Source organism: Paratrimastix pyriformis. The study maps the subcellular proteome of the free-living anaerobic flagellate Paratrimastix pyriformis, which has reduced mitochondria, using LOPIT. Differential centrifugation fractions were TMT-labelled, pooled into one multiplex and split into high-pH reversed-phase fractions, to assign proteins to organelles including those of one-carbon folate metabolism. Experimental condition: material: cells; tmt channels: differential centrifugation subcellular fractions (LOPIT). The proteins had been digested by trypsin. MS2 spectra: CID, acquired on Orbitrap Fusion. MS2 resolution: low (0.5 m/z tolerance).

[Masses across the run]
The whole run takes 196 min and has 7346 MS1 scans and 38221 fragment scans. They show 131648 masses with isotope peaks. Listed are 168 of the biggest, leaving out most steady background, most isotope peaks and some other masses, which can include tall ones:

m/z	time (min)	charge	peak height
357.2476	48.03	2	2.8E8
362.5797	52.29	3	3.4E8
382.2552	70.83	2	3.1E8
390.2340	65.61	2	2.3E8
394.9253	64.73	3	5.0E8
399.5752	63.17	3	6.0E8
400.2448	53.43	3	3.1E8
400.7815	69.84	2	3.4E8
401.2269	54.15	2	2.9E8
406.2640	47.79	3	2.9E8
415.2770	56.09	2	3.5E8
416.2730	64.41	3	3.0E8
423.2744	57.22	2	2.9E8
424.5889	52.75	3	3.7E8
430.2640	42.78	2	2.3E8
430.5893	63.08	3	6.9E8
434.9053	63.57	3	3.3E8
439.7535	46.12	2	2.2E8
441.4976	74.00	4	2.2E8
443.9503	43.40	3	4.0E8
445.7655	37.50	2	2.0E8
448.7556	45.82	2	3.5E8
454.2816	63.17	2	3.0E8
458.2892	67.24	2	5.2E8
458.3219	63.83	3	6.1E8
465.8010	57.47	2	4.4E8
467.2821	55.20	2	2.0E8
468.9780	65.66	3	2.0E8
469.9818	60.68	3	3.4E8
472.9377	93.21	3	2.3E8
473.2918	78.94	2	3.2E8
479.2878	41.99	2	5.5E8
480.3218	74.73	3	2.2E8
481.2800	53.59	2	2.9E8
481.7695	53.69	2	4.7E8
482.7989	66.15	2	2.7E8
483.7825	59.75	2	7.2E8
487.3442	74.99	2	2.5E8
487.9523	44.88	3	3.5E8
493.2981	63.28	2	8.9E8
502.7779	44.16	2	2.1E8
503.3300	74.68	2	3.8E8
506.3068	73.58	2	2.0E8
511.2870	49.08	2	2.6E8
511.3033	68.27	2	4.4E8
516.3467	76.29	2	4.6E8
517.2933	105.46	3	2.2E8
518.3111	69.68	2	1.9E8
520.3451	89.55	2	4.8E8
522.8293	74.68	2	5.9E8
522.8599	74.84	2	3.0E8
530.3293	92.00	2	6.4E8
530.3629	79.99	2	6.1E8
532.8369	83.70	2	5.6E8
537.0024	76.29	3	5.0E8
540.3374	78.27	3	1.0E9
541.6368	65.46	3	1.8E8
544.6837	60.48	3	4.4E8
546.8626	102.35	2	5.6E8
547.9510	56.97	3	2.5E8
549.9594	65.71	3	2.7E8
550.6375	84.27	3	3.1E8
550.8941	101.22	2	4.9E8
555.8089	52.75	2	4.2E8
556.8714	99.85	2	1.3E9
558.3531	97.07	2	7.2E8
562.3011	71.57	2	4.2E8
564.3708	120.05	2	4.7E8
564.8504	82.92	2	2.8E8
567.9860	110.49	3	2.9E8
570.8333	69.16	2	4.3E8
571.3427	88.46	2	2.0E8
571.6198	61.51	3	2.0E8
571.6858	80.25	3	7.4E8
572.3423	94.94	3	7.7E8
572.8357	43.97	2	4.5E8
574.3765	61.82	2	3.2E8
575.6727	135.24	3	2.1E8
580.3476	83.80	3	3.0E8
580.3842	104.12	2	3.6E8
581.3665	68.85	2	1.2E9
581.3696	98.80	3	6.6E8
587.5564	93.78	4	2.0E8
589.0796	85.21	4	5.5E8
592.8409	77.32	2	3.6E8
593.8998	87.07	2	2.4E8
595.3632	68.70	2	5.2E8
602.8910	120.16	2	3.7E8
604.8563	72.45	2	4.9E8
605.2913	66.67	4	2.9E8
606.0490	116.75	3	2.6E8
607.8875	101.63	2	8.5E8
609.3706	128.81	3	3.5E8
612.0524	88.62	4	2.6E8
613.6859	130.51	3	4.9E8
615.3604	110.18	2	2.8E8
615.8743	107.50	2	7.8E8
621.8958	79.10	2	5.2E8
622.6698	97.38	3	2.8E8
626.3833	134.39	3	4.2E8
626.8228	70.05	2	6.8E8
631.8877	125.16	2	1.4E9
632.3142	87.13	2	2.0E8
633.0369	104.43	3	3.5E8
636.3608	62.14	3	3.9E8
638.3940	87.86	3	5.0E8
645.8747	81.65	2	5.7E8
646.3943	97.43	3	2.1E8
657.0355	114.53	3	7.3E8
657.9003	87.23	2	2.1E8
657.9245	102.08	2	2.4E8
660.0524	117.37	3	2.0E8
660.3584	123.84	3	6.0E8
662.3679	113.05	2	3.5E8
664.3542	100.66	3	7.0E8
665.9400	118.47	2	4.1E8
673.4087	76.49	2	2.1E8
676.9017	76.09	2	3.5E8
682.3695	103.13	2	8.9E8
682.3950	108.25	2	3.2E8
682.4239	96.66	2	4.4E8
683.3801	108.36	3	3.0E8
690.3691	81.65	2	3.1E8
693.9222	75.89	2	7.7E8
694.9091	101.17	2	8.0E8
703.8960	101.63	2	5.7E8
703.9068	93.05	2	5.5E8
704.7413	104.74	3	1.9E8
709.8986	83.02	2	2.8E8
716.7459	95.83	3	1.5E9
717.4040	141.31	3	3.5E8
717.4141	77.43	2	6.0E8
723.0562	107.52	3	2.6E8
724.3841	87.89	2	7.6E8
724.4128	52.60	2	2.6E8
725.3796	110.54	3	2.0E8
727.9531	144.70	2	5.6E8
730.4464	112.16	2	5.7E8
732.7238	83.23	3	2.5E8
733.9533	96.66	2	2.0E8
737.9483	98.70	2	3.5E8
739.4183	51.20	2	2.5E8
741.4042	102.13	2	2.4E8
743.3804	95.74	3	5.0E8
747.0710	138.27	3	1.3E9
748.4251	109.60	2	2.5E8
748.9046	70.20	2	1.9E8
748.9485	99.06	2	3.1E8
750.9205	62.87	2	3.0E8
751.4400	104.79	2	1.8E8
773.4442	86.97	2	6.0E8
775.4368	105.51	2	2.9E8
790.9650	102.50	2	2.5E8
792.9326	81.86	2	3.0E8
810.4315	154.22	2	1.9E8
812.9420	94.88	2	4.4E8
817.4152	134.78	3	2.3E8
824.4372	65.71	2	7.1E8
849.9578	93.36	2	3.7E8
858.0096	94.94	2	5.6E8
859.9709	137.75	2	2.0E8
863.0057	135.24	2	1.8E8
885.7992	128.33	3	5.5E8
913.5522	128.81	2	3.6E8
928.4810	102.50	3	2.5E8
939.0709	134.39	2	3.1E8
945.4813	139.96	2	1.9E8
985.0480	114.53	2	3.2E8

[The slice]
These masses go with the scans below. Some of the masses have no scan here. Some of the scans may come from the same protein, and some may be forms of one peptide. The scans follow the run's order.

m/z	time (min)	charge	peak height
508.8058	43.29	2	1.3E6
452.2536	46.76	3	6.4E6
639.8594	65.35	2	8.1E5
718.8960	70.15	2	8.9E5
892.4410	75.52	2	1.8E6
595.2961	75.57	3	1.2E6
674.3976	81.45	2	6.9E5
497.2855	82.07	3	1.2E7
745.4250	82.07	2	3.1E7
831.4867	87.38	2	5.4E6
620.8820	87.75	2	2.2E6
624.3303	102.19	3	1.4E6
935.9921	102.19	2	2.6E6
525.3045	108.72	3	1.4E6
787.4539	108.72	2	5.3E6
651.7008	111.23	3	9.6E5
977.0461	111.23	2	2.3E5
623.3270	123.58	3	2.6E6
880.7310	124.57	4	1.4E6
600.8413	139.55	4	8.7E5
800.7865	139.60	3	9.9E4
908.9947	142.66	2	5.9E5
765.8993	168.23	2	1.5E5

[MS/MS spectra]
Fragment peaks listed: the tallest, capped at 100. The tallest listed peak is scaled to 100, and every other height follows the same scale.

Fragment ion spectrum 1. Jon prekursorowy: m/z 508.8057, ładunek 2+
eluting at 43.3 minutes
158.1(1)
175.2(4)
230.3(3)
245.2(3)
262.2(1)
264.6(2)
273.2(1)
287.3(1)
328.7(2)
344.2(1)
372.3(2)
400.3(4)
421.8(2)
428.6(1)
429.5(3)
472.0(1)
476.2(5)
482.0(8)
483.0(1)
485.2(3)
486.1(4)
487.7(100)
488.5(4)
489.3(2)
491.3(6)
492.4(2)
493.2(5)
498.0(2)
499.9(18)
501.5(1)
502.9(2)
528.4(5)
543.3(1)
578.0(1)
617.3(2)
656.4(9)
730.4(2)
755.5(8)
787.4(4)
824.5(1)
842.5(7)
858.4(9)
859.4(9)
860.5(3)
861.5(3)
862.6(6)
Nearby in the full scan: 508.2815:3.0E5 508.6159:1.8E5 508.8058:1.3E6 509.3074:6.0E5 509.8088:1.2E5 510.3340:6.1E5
Top hit: [+229.1629]-GLQQVSR (prob. 0.99)
Source protein: Uncharacterized protein (PAPYR_3816, A0ABQ8ULM6)
Peak labels:
p-H2O++	499.9
b4	656.4
b5	755.5
b6	842.5
b3	528.4
b2	400.3
y1	175.2
y2	262.2

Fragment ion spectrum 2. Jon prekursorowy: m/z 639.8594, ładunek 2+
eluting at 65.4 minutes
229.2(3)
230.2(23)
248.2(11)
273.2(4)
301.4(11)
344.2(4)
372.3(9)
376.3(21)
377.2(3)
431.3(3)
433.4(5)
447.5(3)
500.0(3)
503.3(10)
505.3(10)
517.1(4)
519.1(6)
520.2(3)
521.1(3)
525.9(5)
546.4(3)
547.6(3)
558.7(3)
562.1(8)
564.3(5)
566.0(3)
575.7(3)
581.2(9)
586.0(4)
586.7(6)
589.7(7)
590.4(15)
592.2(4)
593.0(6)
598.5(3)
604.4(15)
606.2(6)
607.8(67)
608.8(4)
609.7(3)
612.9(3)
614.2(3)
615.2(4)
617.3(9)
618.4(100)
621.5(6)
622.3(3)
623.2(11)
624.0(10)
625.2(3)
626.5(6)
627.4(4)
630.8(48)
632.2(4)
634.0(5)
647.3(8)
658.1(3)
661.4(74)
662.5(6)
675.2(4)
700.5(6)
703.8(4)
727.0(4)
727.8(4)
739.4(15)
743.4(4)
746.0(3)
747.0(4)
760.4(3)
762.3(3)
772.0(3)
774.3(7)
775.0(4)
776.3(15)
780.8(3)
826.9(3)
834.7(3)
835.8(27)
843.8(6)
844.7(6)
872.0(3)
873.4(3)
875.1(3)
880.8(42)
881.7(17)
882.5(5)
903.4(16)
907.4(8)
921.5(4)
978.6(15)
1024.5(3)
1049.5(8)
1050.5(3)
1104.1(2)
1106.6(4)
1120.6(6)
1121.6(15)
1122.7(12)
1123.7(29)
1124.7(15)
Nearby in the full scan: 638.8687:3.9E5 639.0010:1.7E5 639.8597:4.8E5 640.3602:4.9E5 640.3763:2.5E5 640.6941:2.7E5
Top hit: [+229.1629]-AAMDGVEK[+229.1629] (prob. 0.99)
Source protein: Thioredoxin domain-containing protein (PAPYR_6332, A0ABQ8UH04)
Peak labels:
b4	618.4
y4	661.4
p-H2O++	630.8
y1	376.3
b7	903.4
y3	604.4
y7	978.6
y5	776.3
a4	590.4
b1	301.4
y2	505.3
b3	503.3
b2	372.3
y6	907.4
y4 isotope	662.5
a1	273.2
b5	675.2
a2	344.2
y1 isotope	377.2

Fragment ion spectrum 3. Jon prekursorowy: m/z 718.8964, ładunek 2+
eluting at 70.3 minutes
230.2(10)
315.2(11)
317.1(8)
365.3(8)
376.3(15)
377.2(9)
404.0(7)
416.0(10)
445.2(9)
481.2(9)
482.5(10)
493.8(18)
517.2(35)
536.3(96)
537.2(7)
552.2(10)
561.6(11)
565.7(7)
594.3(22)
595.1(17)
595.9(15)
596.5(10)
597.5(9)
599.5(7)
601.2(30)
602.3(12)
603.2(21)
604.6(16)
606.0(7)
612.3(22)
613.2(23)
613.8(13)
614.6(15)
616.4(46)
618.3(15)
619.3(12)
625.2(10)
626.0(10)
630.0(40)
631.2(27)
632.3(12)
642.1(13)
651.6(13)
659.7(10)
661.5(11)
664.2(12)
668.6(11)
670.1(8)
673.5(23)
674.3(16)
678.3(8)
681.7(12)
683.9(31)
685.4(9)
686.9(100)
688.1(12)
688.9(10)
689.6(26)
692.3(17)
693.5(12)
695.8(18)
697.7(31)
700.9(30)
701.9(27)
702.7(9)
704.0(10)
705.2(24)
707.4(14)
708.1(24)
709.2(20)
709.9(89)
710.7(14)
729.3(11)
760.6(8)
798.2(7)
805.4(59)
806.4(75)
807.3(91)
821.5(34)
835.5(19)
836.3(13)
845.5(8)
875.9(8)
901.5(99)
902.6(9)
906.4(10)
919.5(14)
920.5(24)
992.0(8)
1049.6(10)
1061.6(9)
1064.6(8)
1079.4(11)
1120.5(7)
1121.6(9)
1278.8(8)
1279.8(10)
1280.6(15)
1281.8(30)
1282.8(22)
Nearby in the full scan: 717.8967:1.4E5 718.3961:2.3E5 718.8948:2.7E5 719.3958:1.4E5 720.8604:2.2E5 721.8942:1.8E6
Top hit: [+229.1629]-SAEVLGDC[+57.0215]K[+229.1629] (prob. 0.99)
Source protein: Thioredoxin domain-containing protein (PAPYR_6332, A0ABQ8UH04)
Peak labels:
b7	901.5
y2	536.3
p-H2O++	709.9
b4	616.4
b3	517.2
y5	821.5
y6	920.5
y1	376.3
b5	729.3
y7	1049.6
b7 isotope	902.6
b8	1061.6
b1	317.1
y8	1120.5
y2 isotope	537.2

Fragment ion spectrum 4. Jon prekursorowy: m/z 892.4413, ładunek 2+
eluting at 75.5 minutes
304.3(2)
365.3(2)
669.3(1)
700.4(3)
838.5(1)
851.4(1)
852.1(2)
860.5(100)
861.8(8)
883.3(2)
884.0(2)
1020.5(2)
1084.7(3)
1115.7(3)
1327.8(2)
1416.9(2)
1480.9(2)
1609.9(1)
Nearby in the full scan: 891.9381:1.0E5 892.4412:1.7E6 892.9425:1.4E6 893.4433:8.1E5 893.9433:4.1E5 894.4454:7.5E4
Top hit: [+229.1629]-YM[+15.9949]ETNSLPVAEER (prob. 0.90)
Source protein: Cytosolic iron-sulfur protein assembly protein CIAO1 homolog (PAPYR_1294, A0ABQ8USK4)
Peak labels:
y6	700.4
b7	1084.7
y10	1115.7
b11	1480.9
y2	304.3
a1	365.3
b12	1609.9
b3	669.3

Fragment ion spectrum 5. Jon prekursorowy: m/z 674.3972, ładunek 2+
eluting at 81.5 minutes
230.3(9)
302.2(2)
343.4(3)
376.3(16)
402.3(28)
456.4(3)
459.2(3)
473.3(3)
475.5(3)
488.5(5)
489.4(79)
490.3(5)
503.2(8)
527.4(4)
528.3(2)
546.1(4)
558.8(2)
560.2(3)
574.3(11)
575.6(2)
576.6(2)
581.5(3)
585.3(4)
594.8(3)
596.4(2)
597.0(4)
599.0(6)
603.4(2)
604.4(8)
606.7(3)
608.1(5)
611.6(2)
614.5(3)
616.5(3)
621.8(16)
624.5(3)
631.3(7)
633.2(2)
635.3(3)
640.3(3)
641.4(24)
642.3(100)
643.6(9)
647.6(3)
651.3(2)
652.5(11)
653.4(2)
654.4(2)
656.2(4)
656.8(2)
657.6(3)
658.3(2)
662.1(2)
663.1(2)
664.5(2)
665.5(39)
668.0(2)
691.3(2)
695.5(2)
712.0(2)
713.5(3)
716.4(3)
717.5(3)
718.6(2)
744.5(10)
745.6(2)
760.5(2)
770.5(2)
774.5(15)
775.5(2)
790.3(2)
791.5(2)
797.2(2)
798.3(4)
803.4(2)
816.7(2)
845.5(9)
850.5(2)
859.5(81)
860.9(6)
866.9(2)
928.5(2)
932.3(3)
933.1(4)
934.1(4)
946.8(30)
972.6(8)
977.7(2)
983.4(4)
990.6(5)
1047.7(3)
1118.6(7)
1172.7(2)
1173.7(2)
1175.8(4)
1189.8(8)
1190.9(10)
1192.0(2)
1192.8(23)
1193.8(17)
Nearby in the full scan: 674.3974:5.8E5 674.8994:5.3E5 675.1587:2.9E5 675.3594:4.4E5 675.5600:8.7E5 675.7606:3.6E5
Top hit: [+229.1629]-GDTAGIDLK[+229.1629] (prob. 0.99)
Source protein: Condensin-2 complex subunit H2 (PAPYR_10962, A0ABQ8U6N2)
Peak labels:
b7	859.5
y2	489.4
p-H2O++	665.5
y7	946.8
b2	402.3
y1	376.3
y5	774.5
b4	574.3
b6	744.5
y6	845.5
y3	604.4
b3	503.2
b8	972.6
b5	631.3
y2 isotope	490.3
a6	716.4
y5 isotope	775.5
b6 isotope	745.6

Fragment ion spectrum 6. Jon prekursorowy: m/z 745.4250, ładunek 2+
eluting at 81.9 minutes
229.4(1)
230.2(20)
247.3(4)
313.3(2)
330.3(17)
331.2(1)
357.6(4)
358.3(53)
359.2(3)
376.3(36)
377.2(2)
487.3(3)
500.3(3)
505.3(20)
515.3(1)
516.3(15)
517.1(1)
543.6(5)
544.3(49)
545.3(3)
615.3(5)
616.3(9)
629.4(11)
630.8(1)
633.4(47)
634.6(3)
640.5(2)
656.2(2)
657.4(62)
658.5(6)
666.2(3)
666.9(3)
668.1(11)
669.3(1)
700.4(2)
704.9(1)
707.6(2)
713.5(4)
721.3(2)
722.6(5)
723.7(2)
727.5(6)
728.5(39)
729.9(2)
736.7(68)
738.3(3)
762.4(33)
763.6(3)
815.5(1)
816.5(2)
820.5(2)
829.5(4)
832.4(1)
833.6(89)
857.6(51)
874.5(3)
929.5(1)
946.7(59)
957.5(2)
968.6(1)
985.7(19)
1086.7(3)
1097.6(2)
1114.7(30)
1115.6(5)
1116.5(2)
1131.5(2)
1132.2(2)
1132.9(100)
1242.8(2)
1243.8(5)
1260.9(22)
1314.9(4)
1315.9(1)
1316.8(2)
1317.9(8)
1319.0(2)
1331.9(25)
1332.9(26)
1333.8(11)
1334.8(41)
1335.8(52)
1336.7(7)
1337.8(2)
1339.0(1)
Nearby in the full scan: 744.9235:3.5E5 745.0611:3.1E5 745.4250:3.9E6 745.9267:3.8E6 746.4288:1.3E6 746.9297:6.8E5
Top hit: [+229.1629]-QWLAEQEK[+229.1629] (prob. 0.99)
Source protein: Cytosolic iron-sulfur protein assembly protein CIAO1 homolog (PAPYR_1294, A0ABQ8USK4)
Peak labels:
y7	1132.9
y5	833.6
p-H2O++	736.7
b3	657.4
y6	946.7
b1	358.3
b5	857.6
b2	544.3
y3	633.4
b4	728.5
y1	376.3
y4	762.4
b7	1114.7
y2	505.3
b6	985.7
a1	330.3
a2	516.3
a3	629.4
y3-NH3	616.3
b3 isotope	658.5
y3-H2O	615.3
a5	829.5
b2 isotope	545.3
a7	1086.7
y4 isotope	763.6
y2-H2O	487.3
b3-NH3	640.5
y1 isotope	377.2

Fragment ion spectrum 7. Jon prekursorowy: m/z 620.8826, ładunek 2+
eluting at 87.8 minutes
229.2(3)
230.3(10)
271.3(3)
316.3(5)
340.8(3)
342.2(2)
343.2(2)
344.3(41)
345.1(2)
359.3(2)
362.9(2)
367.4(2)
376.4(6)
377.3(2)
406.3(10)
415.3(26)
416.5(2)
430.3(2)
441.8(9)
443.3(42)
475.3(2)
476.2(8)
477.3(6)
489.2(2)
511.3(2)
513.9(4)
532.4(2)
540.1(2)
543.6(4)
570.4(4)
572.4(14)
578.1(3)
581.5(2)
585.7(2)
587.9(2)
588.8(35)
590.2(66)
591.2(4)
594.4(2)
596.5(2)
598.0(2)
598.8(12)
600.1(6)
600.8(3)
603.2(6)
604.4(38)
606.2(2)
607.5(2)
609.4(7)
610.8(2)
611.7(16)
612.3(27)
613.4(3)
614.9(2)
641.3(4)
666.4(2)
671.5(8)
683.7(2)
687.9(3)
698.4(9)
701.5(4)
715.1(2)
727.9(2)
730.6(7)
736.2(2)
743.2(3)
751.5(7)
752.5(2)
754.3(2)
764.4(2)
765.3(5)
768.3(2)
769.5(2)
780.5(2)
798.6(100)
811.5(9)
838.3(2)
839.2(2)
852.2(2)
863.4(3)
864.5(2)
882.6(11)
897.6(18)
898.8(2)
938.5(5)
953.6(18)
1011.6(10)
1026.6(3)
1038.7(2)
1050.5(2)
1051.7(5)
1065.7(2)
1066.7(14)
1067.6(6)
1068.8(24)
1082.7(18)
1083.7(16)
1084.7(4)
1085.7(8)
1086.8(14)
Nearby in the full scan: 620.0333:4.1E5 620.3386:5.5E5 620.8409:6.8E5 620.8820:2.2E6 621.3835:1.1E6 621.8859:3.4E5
Top hit: [+229.1629]-TAAPAVAAALR (prob. 0.90)
Source protein: Uncharacterized protein (PAPYR_2277, A0ABQ8UQ15)
Peak labels:
b9	953.6
p-H2O++	611.7
b10	1066.7
b8	882.6
b7	811.5
y7	671.5
y8-NH3	751.5
b10 isotope	1067.6
b4	570.4
y2-NH3	271.3
y8-NH3 isotope	752.5
y3	359.3
y3-NH3	342.2
y4	430.3

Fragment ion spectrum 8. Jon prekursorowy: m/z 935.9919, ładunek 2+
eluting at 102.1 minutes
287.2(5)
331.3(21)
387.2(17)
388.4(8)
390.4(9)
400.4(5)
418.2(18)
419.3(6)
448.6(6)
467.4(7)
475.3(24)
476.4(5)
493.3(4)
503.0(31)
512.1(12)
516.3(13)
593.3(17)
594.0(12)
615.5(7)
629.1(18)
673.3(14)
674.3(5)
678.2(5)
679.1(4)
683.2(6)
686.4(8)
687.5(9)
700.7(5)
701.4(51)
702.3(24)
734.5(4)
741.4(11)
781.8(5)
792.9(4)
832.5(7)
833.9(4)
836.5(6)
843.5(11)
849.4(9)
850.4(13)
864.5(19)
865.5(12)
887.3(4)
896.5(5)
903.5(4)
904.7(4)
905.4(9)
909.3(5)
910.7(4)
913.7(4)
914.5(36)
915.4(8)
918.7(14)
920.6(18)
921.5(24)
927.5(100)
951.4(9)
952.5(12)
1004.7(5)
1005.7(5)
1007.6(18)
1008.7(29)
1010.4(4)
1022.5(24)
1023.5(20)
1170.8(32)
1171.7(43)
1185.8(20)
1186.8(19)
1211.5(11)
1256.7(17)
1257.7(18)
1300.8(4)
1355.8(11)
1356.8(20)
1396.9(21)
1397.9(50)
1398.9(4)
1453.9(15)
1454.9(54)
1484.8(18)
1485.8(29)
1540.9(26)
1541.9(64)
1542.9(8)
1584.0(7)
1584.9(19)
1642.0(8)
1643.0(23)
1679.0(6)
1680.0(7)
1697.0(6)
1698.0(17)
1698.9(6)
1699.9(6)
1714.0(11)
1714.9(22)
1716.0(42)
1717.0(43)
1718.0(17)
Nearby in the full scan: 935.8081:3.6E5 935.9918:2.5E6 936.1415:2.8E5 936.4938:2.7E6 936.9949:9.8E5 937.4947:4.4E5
Top hit: [+229.1629]-TSGPEYSAYAVEVIR (prob. 0.99)
Source protein: Phosphomannomutase (PAPYR_8123, A0ABQ8UBI2)
Peak labels:
b5	701.4
y10	1170.8
y14	1540.9
b8	1022.5
b5 isotope	702.3
b3	475.3
b1	331.3
y12	1396.9
b9	1185.8
b8 isotope	1023.5
b6	864.5
b9 isotope	1186.8
y9	1007.6
b2	418.2
b12	1484.8
y8	920.6
b10	1256.7
y3	387.2
y13	1453.9
y4	516.3
b6 isotope	865.5
b11	1355.8
y7	849.4
b7	951.4
a2	390.4
y6	686.4
b13	1584.0
y5	615.5
y7-NH3	832.5
a6	836.5
b14	1697.0
b2 isotope	419.3
b14-H2O	1679.0
b3 isotope	476.4
b2-H2O	400.4
b8-H2O	1004.7
y8-NH3	903.5

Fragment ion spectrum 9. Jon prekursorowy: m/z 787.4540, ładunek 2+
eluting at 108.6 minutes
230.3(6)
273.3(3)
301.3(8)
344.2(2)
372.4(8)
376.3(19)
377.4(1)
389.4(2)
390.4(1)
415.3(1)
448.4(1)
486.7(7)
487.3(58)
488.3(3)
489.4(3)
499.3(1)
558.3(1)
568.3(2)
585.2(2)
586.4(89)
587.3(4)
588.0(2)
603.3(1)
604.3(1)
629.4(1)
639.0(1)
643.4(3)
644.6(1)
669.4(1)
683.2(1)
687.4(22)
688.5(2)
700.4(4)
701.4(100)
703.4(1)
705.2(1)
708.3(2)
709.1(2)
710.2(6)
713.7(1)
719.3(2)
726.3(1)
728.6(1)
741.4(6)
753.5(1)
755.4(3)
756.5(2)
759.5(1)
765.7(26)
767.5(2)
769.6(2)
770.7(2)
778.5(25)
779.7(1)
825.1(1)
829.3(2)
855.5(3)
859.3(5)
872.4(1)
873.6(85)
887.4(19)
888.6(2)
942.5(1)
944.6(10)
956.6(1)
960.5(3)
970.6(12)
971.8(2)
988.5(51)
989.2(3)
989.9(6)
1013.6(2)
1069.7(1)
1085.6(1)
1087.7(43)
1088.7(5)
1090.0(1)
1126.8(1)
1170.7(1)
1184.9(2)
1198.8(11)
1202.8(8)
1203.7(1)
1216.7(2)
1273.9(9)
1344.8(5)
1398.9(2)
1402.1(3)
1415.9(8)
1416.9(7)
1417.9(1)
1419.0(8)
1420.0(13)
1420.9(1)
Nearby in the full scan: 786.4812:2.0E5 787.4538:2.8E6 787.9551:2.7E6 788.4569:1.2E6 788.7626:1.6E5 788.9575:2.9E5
Top hit: [+229.1629]-AADVDWTPLK[+229.1629] (prob. 0.99)
Source protein: Cytosolic iron-sulfur protein assembly protein CIAO1 homolog (PAPYR_1294, A0ABQ8USK4)
Peak labels:
b5	701.4
b4 or y3	586.4
y5	873.6
b3	487.3
y6 or b7	988.5
y7	1087.7
p-H2O++	778.5
y4	687.4
y1	376.3
b6	887.4
y6-H2O or b7-H2O	970.6
b9	1198.8
y9	1273.9
b1	301.3
b2	372.4
y8	1202.8
y7 isotope	1088.7
y2	489.4
b3 isotope	488.3
a7	960.5
y5-H2O	855.5
a1	273.3
b6 isotope	888.6
a2	344.2
y4 isotope	688.5
y8 isotope	1203.7
y1 isotope	377.4

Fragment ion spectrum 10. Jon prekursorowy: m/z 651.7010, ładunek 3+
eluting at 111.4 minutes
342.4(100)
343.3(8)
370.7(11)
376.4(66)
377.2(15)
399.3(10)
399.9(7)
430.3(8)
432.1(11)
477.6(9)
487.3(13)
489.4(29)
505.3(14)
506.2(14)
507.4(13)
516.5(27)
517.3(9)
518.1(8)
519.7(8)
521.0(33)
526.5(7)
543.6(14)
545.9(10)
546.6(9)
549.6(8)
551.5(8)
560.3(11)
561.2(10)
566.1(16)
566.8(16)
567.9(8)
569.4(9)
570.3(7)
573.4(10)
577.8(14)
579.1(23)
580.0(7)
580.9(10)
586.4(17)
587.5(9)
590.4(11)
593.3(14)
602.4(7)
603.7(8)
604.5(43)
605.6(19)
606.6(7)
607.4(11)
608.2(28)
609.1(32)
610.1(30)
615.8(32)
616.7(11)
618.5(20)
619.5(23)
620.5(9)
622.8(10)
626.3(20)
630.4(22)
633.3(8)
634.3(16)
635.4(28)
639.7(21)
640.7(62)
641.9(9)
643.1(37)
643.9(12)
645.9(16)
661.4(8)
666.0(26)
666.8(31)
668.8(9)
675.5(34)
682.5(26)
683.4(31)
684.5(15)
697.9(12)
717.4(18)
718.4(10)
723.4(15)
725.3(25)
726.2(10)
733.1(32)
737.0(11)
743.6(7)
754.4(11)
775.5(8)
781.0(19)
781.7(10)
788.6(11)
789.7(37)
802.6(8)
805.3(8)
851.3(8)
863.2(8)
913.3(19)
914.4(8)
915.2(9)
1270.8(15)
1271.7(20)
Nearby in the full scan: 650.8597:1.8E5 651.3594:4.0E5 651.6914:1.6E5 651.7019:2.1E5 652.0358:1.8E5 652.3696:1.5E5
Top hit: [+229.1629]-VC[+57.0215]IDPVN[+0.9840]GAGGPPLK[+229.1629] (prob. 0.95)
Source protein: Phosphomannomutase (PAPYR_8123, A0ABQ8UBI2)
Peak labels:
y4++	342.4
y1	376.4
b14++	789.7
b12-H2O++	675.5
y9++	521.0
y13++ or b13++	733.1
y4	683.4
y2 or b2	489.4
b9++	579.1
b4	717.4
y3	586.4
p-H2O+++	645.9
b11	1270.8
b8++	543.6
b10++	607.4
b4 isotope	718.4
b3	602.4

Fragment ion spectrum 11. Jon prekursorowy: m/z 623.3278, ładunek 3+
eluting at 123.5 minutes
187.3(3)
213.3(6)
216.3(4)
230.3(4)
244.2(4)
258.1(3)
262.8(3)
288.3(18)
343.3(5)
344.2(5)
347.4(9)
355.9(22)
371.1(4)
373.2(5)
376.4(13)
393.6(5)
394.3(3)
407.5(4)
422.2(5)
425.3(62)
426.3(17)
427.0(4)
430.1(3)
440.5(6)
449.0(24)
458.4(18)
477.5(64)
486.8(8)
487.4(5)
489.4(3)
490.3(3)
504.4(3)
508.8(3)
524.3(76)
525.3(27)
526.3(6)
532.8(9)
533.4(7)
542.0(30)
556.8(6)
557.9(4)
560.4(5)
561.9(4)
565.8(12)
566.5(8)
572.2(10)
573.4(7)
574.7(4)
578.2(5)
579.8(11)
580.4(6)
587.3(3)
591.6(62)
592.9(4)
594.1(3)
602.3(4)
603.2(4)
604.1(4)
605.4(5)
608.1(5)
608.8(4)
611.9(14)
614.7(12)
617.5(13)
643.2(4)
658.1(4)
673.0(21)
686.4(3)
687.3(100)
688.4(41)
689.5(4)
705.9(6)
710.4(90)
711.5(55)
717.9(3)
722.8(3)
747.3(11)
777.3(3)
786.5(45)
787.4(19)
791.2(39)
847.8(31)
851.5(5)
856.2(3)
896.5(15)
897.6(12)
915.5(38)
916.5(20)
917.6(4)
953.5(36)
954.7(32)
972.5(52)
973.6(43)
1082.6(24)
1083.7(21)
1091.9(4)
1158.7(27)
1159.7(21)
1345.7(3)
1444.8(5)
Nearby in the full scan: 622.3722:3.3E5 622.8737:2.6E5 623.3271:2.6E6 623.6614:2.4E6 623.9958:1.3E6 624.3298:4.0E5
Top hit: [+229.1629]-IDNDVEGWWVHLR (prob. 0.99)
Source protein: Phosphomannomutase (PAPYR_8123, A0ABQ8UBI2)
Peak labels:
b4	687.3
y5	710.4
y4	524.3
y7++	477.5
y3	425.3
y9++	591.6
b7	972.5
b5	786.5
b4 isotope	688.4
b11++	791.2
b6	915.5
y7	953.5
b12++	847.8
y8++	542.0
b8	1158.7
y4 isotope	525.3
y8	1082.6
y6++	449.0
b8 isotope	1159.7
y8 isotope	1083.7
b9++	673.0
b6 isotope	916.5
b5 isotope	787.4
y2	288.3
b2 or b6++	458.4
y3 isotope	426.3
y6	896.5
p-H2O+++	617.5
b8++	579.8
b3	572.2
y8-H2O++	532.8
b7++	486.8
y3++	213.3
y11++	705.9
b1	343.3
y4++	262.8

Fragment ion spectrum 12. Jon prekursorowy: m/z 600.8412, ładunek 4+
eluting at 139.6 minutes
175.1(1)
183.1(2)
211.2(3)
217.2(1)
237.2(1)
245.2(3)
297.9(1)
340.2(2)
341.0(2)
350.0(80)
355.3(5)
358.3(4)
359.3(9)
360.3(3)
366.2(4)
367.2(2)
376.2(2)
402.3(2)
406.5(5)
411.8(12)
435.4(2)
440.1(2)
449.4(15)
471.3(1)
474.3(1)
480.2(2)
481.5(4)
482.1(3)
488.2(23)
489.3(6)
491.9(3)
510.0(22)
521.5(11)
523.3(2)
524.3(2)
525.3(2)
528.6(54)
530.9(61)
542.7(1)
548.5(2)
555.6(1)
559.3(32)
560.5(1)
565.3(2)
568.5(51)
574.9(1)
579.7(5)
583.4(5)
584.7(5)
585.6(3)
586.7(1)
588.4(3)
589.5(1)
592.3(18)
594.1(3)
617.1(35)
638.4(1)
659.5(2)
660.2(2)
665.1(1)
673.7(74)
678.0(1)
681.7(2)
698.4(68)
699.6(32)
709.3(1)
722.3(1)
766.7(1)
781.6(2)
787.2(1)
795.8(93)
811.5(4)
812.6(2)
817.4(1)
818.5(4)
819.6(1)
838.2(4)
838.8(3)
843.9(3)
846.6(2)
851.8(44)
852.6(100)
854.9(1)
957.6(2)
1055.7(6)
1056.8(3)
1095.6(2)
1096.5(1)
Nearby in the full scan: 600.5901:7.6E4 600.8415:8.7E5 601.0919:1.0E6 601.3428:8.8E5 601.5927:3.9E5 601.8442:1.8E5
Top hit: [+229.1629]-IHNDC[+57.0215]LLHLPFLPLEAIR (prob. 0.99)
Source protein: Phosphomannomutase (PAPYR_8123, A0ABQ8UBI2)
Peak labels:
b11++	795.8
y6++	350.0
b9++	673.7
y6	698.4
b11+++	530.9
y9++	528.6
b12+++	568.5
b12++	851.8
b8++	617.1
y6 isotope	699.6
y4	488.2
b9+++	449.4
y3	359.3
y4 isotope	489.3
y9	1055.7
y5-H2O	583.4
y7++	406.5
b4++	355.3
y7	811.5
y9 isotope	1056.8
b6++	491.9
y3 isotope	360.3
b2	480.2
b5++	435.4
b7	1095.6
b7++	548.5
y7 isotope	812.6
b7 isotope	1096.5

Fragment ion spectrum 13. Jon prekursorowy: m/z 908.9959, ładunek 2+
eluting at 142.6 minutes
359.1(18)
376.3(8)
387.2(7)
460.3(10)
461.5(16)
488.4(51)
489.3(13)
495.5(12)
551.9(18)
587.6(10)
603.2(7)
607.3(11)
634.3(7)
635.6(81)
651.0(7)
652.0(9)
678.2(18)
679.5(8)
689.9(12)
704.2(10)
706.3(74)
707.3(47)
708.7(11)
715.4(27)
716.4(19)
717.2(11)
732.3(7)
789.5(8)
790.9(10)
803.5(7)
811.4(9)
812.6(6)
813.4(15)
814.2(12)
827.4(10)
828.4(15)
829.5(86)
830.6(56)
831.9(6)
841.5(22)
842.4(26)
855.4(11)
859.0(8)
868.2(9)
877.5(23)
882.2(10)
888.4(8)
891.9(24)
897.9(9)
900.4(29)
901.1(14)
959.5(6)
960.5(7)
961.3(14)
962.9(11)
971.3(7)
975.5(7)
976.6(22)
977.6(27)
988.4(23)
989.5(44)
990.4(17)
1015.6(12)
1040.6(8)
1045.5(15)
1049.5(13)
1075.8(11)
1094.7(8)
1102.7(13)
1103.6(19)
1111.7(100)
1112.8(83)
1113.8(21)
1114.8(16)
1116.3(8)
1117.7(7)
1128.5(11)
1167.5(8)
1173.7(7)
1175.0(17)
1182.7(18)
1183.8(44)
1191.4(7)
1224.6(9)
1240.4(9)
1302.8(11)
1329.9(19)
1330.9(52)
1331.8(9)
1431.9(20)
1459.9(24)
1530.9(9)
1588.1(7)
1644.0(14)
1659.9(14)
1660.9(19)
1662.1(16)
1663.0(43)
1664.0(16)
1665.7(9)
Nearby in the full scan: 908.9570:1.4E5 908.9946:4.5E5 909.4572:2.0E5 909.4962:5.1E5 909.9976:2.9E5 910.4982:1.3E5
Top hit: [+229.1629]-EEFAPWLAQEVLR (prob. 0.90)
Source protein: Condensin-2 complex subunit H2 (PAPYR_10962, A0ABQ8U6N2)
Peak labels:
y9	1111.7
y9 isotope	1112.8
b3	635.6
b4	706.3
b2	488.4
b6	989.5
p-H2O++	900.4
y6	715.4
y11	1329.9
b1	359.1
y10	1182.7
b6 isotope	990.4
y7	828.4
b2 isotope	489.3
b7	1102.7
a3	607.3
a2	460.3
y9-NH3	1094.7
b8	1173.7
b5	803.5
y3	387.2

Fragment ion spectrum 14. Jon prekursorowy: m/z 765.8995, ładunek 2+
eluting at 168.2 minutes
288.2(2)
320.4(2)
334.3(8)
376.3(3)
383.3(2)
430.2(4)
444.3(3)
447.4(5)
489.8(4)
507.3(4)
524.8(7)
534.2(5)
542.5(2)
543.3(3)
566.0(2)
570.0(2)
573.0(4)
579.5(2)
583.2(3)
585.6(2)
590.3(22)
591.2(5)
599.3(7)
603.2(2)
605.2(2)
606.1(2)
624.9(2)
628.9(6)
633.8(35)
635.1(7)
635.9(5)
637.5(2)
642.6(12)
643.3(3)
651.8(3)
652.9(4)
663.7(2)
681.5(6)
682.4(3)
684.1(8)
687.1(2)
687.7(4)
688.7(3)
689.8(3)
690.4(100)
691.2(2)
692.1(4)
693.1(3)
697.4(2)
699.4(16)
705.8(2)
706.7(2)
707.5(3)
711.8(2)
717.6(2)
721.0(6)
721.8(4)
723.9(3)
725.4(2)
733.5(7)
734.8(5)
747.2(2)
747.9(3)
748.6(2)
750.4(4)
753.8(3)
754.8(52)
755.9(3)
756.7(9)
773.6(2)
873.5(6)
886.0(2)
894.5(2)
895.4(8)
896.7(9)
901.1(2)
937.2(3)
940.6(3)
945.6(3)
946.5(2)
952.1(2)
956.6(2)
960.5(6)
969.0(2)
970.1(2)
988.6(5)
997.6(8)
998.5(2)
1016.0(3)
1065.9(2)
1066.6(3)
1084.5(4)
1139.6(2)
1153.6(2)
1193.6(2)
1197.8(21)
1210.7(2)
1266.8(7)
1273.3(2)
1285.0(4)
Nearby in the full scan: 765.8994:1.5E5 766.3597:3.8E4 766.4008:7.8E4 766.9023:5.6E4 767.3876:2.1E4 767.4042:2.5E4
Top hit: [+229.1629]-DVFTGFTSLSLD (prob. 0.90)
Source protein: Cytosolic iron-sulfur protein assembly protein CIAO1 homolog (PAPYR_1294, A0ABQ8USK4)
Peak labels:
b9	1197.8
p-H2O++	756.7
b6	896.7
y3	334.3
b7	997.6
b10-H2O	1266.8
y4	447.4
b2	444.3
y9	940.6
b8-H2O	1066.6
b7 isotope	998.5

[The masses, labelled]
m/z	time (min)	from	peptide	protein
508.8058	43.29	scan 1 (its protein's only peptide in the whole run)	[+229.1629]-GLQQVSR	Uncharacterized protein (A0ABQ8ULM6) (rests on one peptide)
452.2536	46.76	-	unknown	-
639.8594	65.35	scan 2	[+229.1629]-AAMDGVEK[+229.1629]	Thioredoxin domain-containing protein (A0ABQ8UH04)
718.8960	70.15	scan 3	[+229.1629]-SAEVLGDC[+57.0215]K[+229.1629]	Thioredoxin domain-containing protein (A0ABQ8UH04)
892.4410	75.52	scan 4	[+229.1629]-YM[+15.9949]ETNSLPVAEER	Cytosolic iron-sulfur protein assembly protein CIAO1 homolog (A0ABQ8USK4)
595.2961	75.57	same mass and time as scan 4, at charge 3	[+229.1629]-YM[+15.9949]ETNSLPVAEER	Cytosolic iron-sulfur protein assembly protein CIAO1 homolog (A0ABQ8USK4)
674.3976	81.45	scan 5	[+229.1629]-GDTAGIDLK[+229.1629]	Condensin-2 complex subunit H2 (A0ABQ8U6N2)
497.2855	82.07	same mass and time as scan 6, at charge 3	[+229.1629]-QWLAEQEK[+229.1629]	Cytosolic iron-sulfur protein assembly protein CIAO1 homolog (A0ABQ8USK4)
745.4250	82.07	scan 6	[+229.1629]-QWLAEQEK[+229.1629]	Cytosolic iron-sulfur protein assembly protein CIAO1 homolog (A0ABQ8USK4)
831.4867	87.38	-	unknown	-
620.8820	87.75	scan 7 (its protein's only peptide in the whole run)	[+229.1629]-TAAPAVAAALR	Uncharacterized protein (A0ABQ8UQ15) (rests on one peptide)
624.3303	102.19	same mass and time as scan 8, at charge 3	[+229.1629]-TSGPEYSAYAVEVIR	Phosphomannomutase (A0ABQ8UBI2)
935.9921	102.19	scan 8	[+229.1629]-TSGPEYSAYAVEVIR	Phosphomannomutase (A0ABQ8UBI2)
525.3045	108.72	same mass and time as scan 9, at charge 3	[+229.1629]-AADVDWTPLK[+229.1629]	Cytosolic iron-sulfur protein assembly protein CIAO1 homolog (A0ABQ8USK4)
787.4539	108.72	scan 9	[+229.1629]-AADVDWTPLK[+229.1629]	Cytosolic iron-sulfur protein assembly protein CIAO1 homolog (A0ABQ8USK4)
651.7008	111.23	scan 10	[+229.1629]-VC[+57.0215]IDPVN[+0.9840]GAGGPPLK[+229.1629]	Phosphomannomutase (A0ABQ8UBI2)
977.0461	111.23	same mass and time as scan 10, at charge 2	[+229.1629]-VC[+57.0215]IDPVN[+0.9840]GAGGPPLK[+229.1629]	Phosphomannomutase (A0ABQ8UBI2)
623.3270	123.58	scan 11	[+229.1629]-IDNDVEGWWVHLR	Phosphomannomutase (A0ABQ8UBI2)
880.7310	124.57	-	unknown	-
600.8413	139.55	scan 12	[+229.1629]-IHNDC[+57.0215]LLHLPFLPLEAIR	Phosphomannomutase (A0ABQ8UBI2)
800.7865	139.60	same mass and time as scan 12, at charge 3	[+229.1629]-IHNDC[+57.0215]LLHLPFLPLEAIR	Phosphomannomutase (A0ABQ8UBI2)
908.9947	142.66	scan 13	[+229.1629]-EEFAPWLAQEVLR	Condensin-2 complex subunit H2 (A0ABQ8U6N2)
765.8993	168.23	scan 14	[+229.1629]-DVFTGFTSLSLD	Cytosolic iron-sulfur protein assembly protein CIAO1 homolog (A0ABQ8USK4)

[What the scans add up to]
- Scans 2 and 3: 2 peptides of Thioredoxin domain-containing protein (PAPYR_6332, A0ABQ8UH04). These scans cover residues 579-586 and 622-630 of its 742 residues.
- Scans 4, 6, 9 and 14: 4 peptides of Cytosolic iron-sulfur protein assembly protein CIAO1 homolog (PAPYR_1294, A0ABQ8USK4). These scans cover residues 536-548, 670-677, 803-814 and 886-895 of its 948 residues.
- Scans 5 and 13: 2 peptides of Condensin-2 complex subunit H2 (PAPYR_10962, A0ABQ8U6N2). These scans cover residues 136-144 and 676-688 of its 1068 residues.
- Scans 8, 10, 11 and 12: 4 peptides of Phosphomannomutase (PAPYR_8123, A0ABQ8UBI2). These scans cover residues 120-134, 229-246, 252-266 and 760-772 of its 811 residues.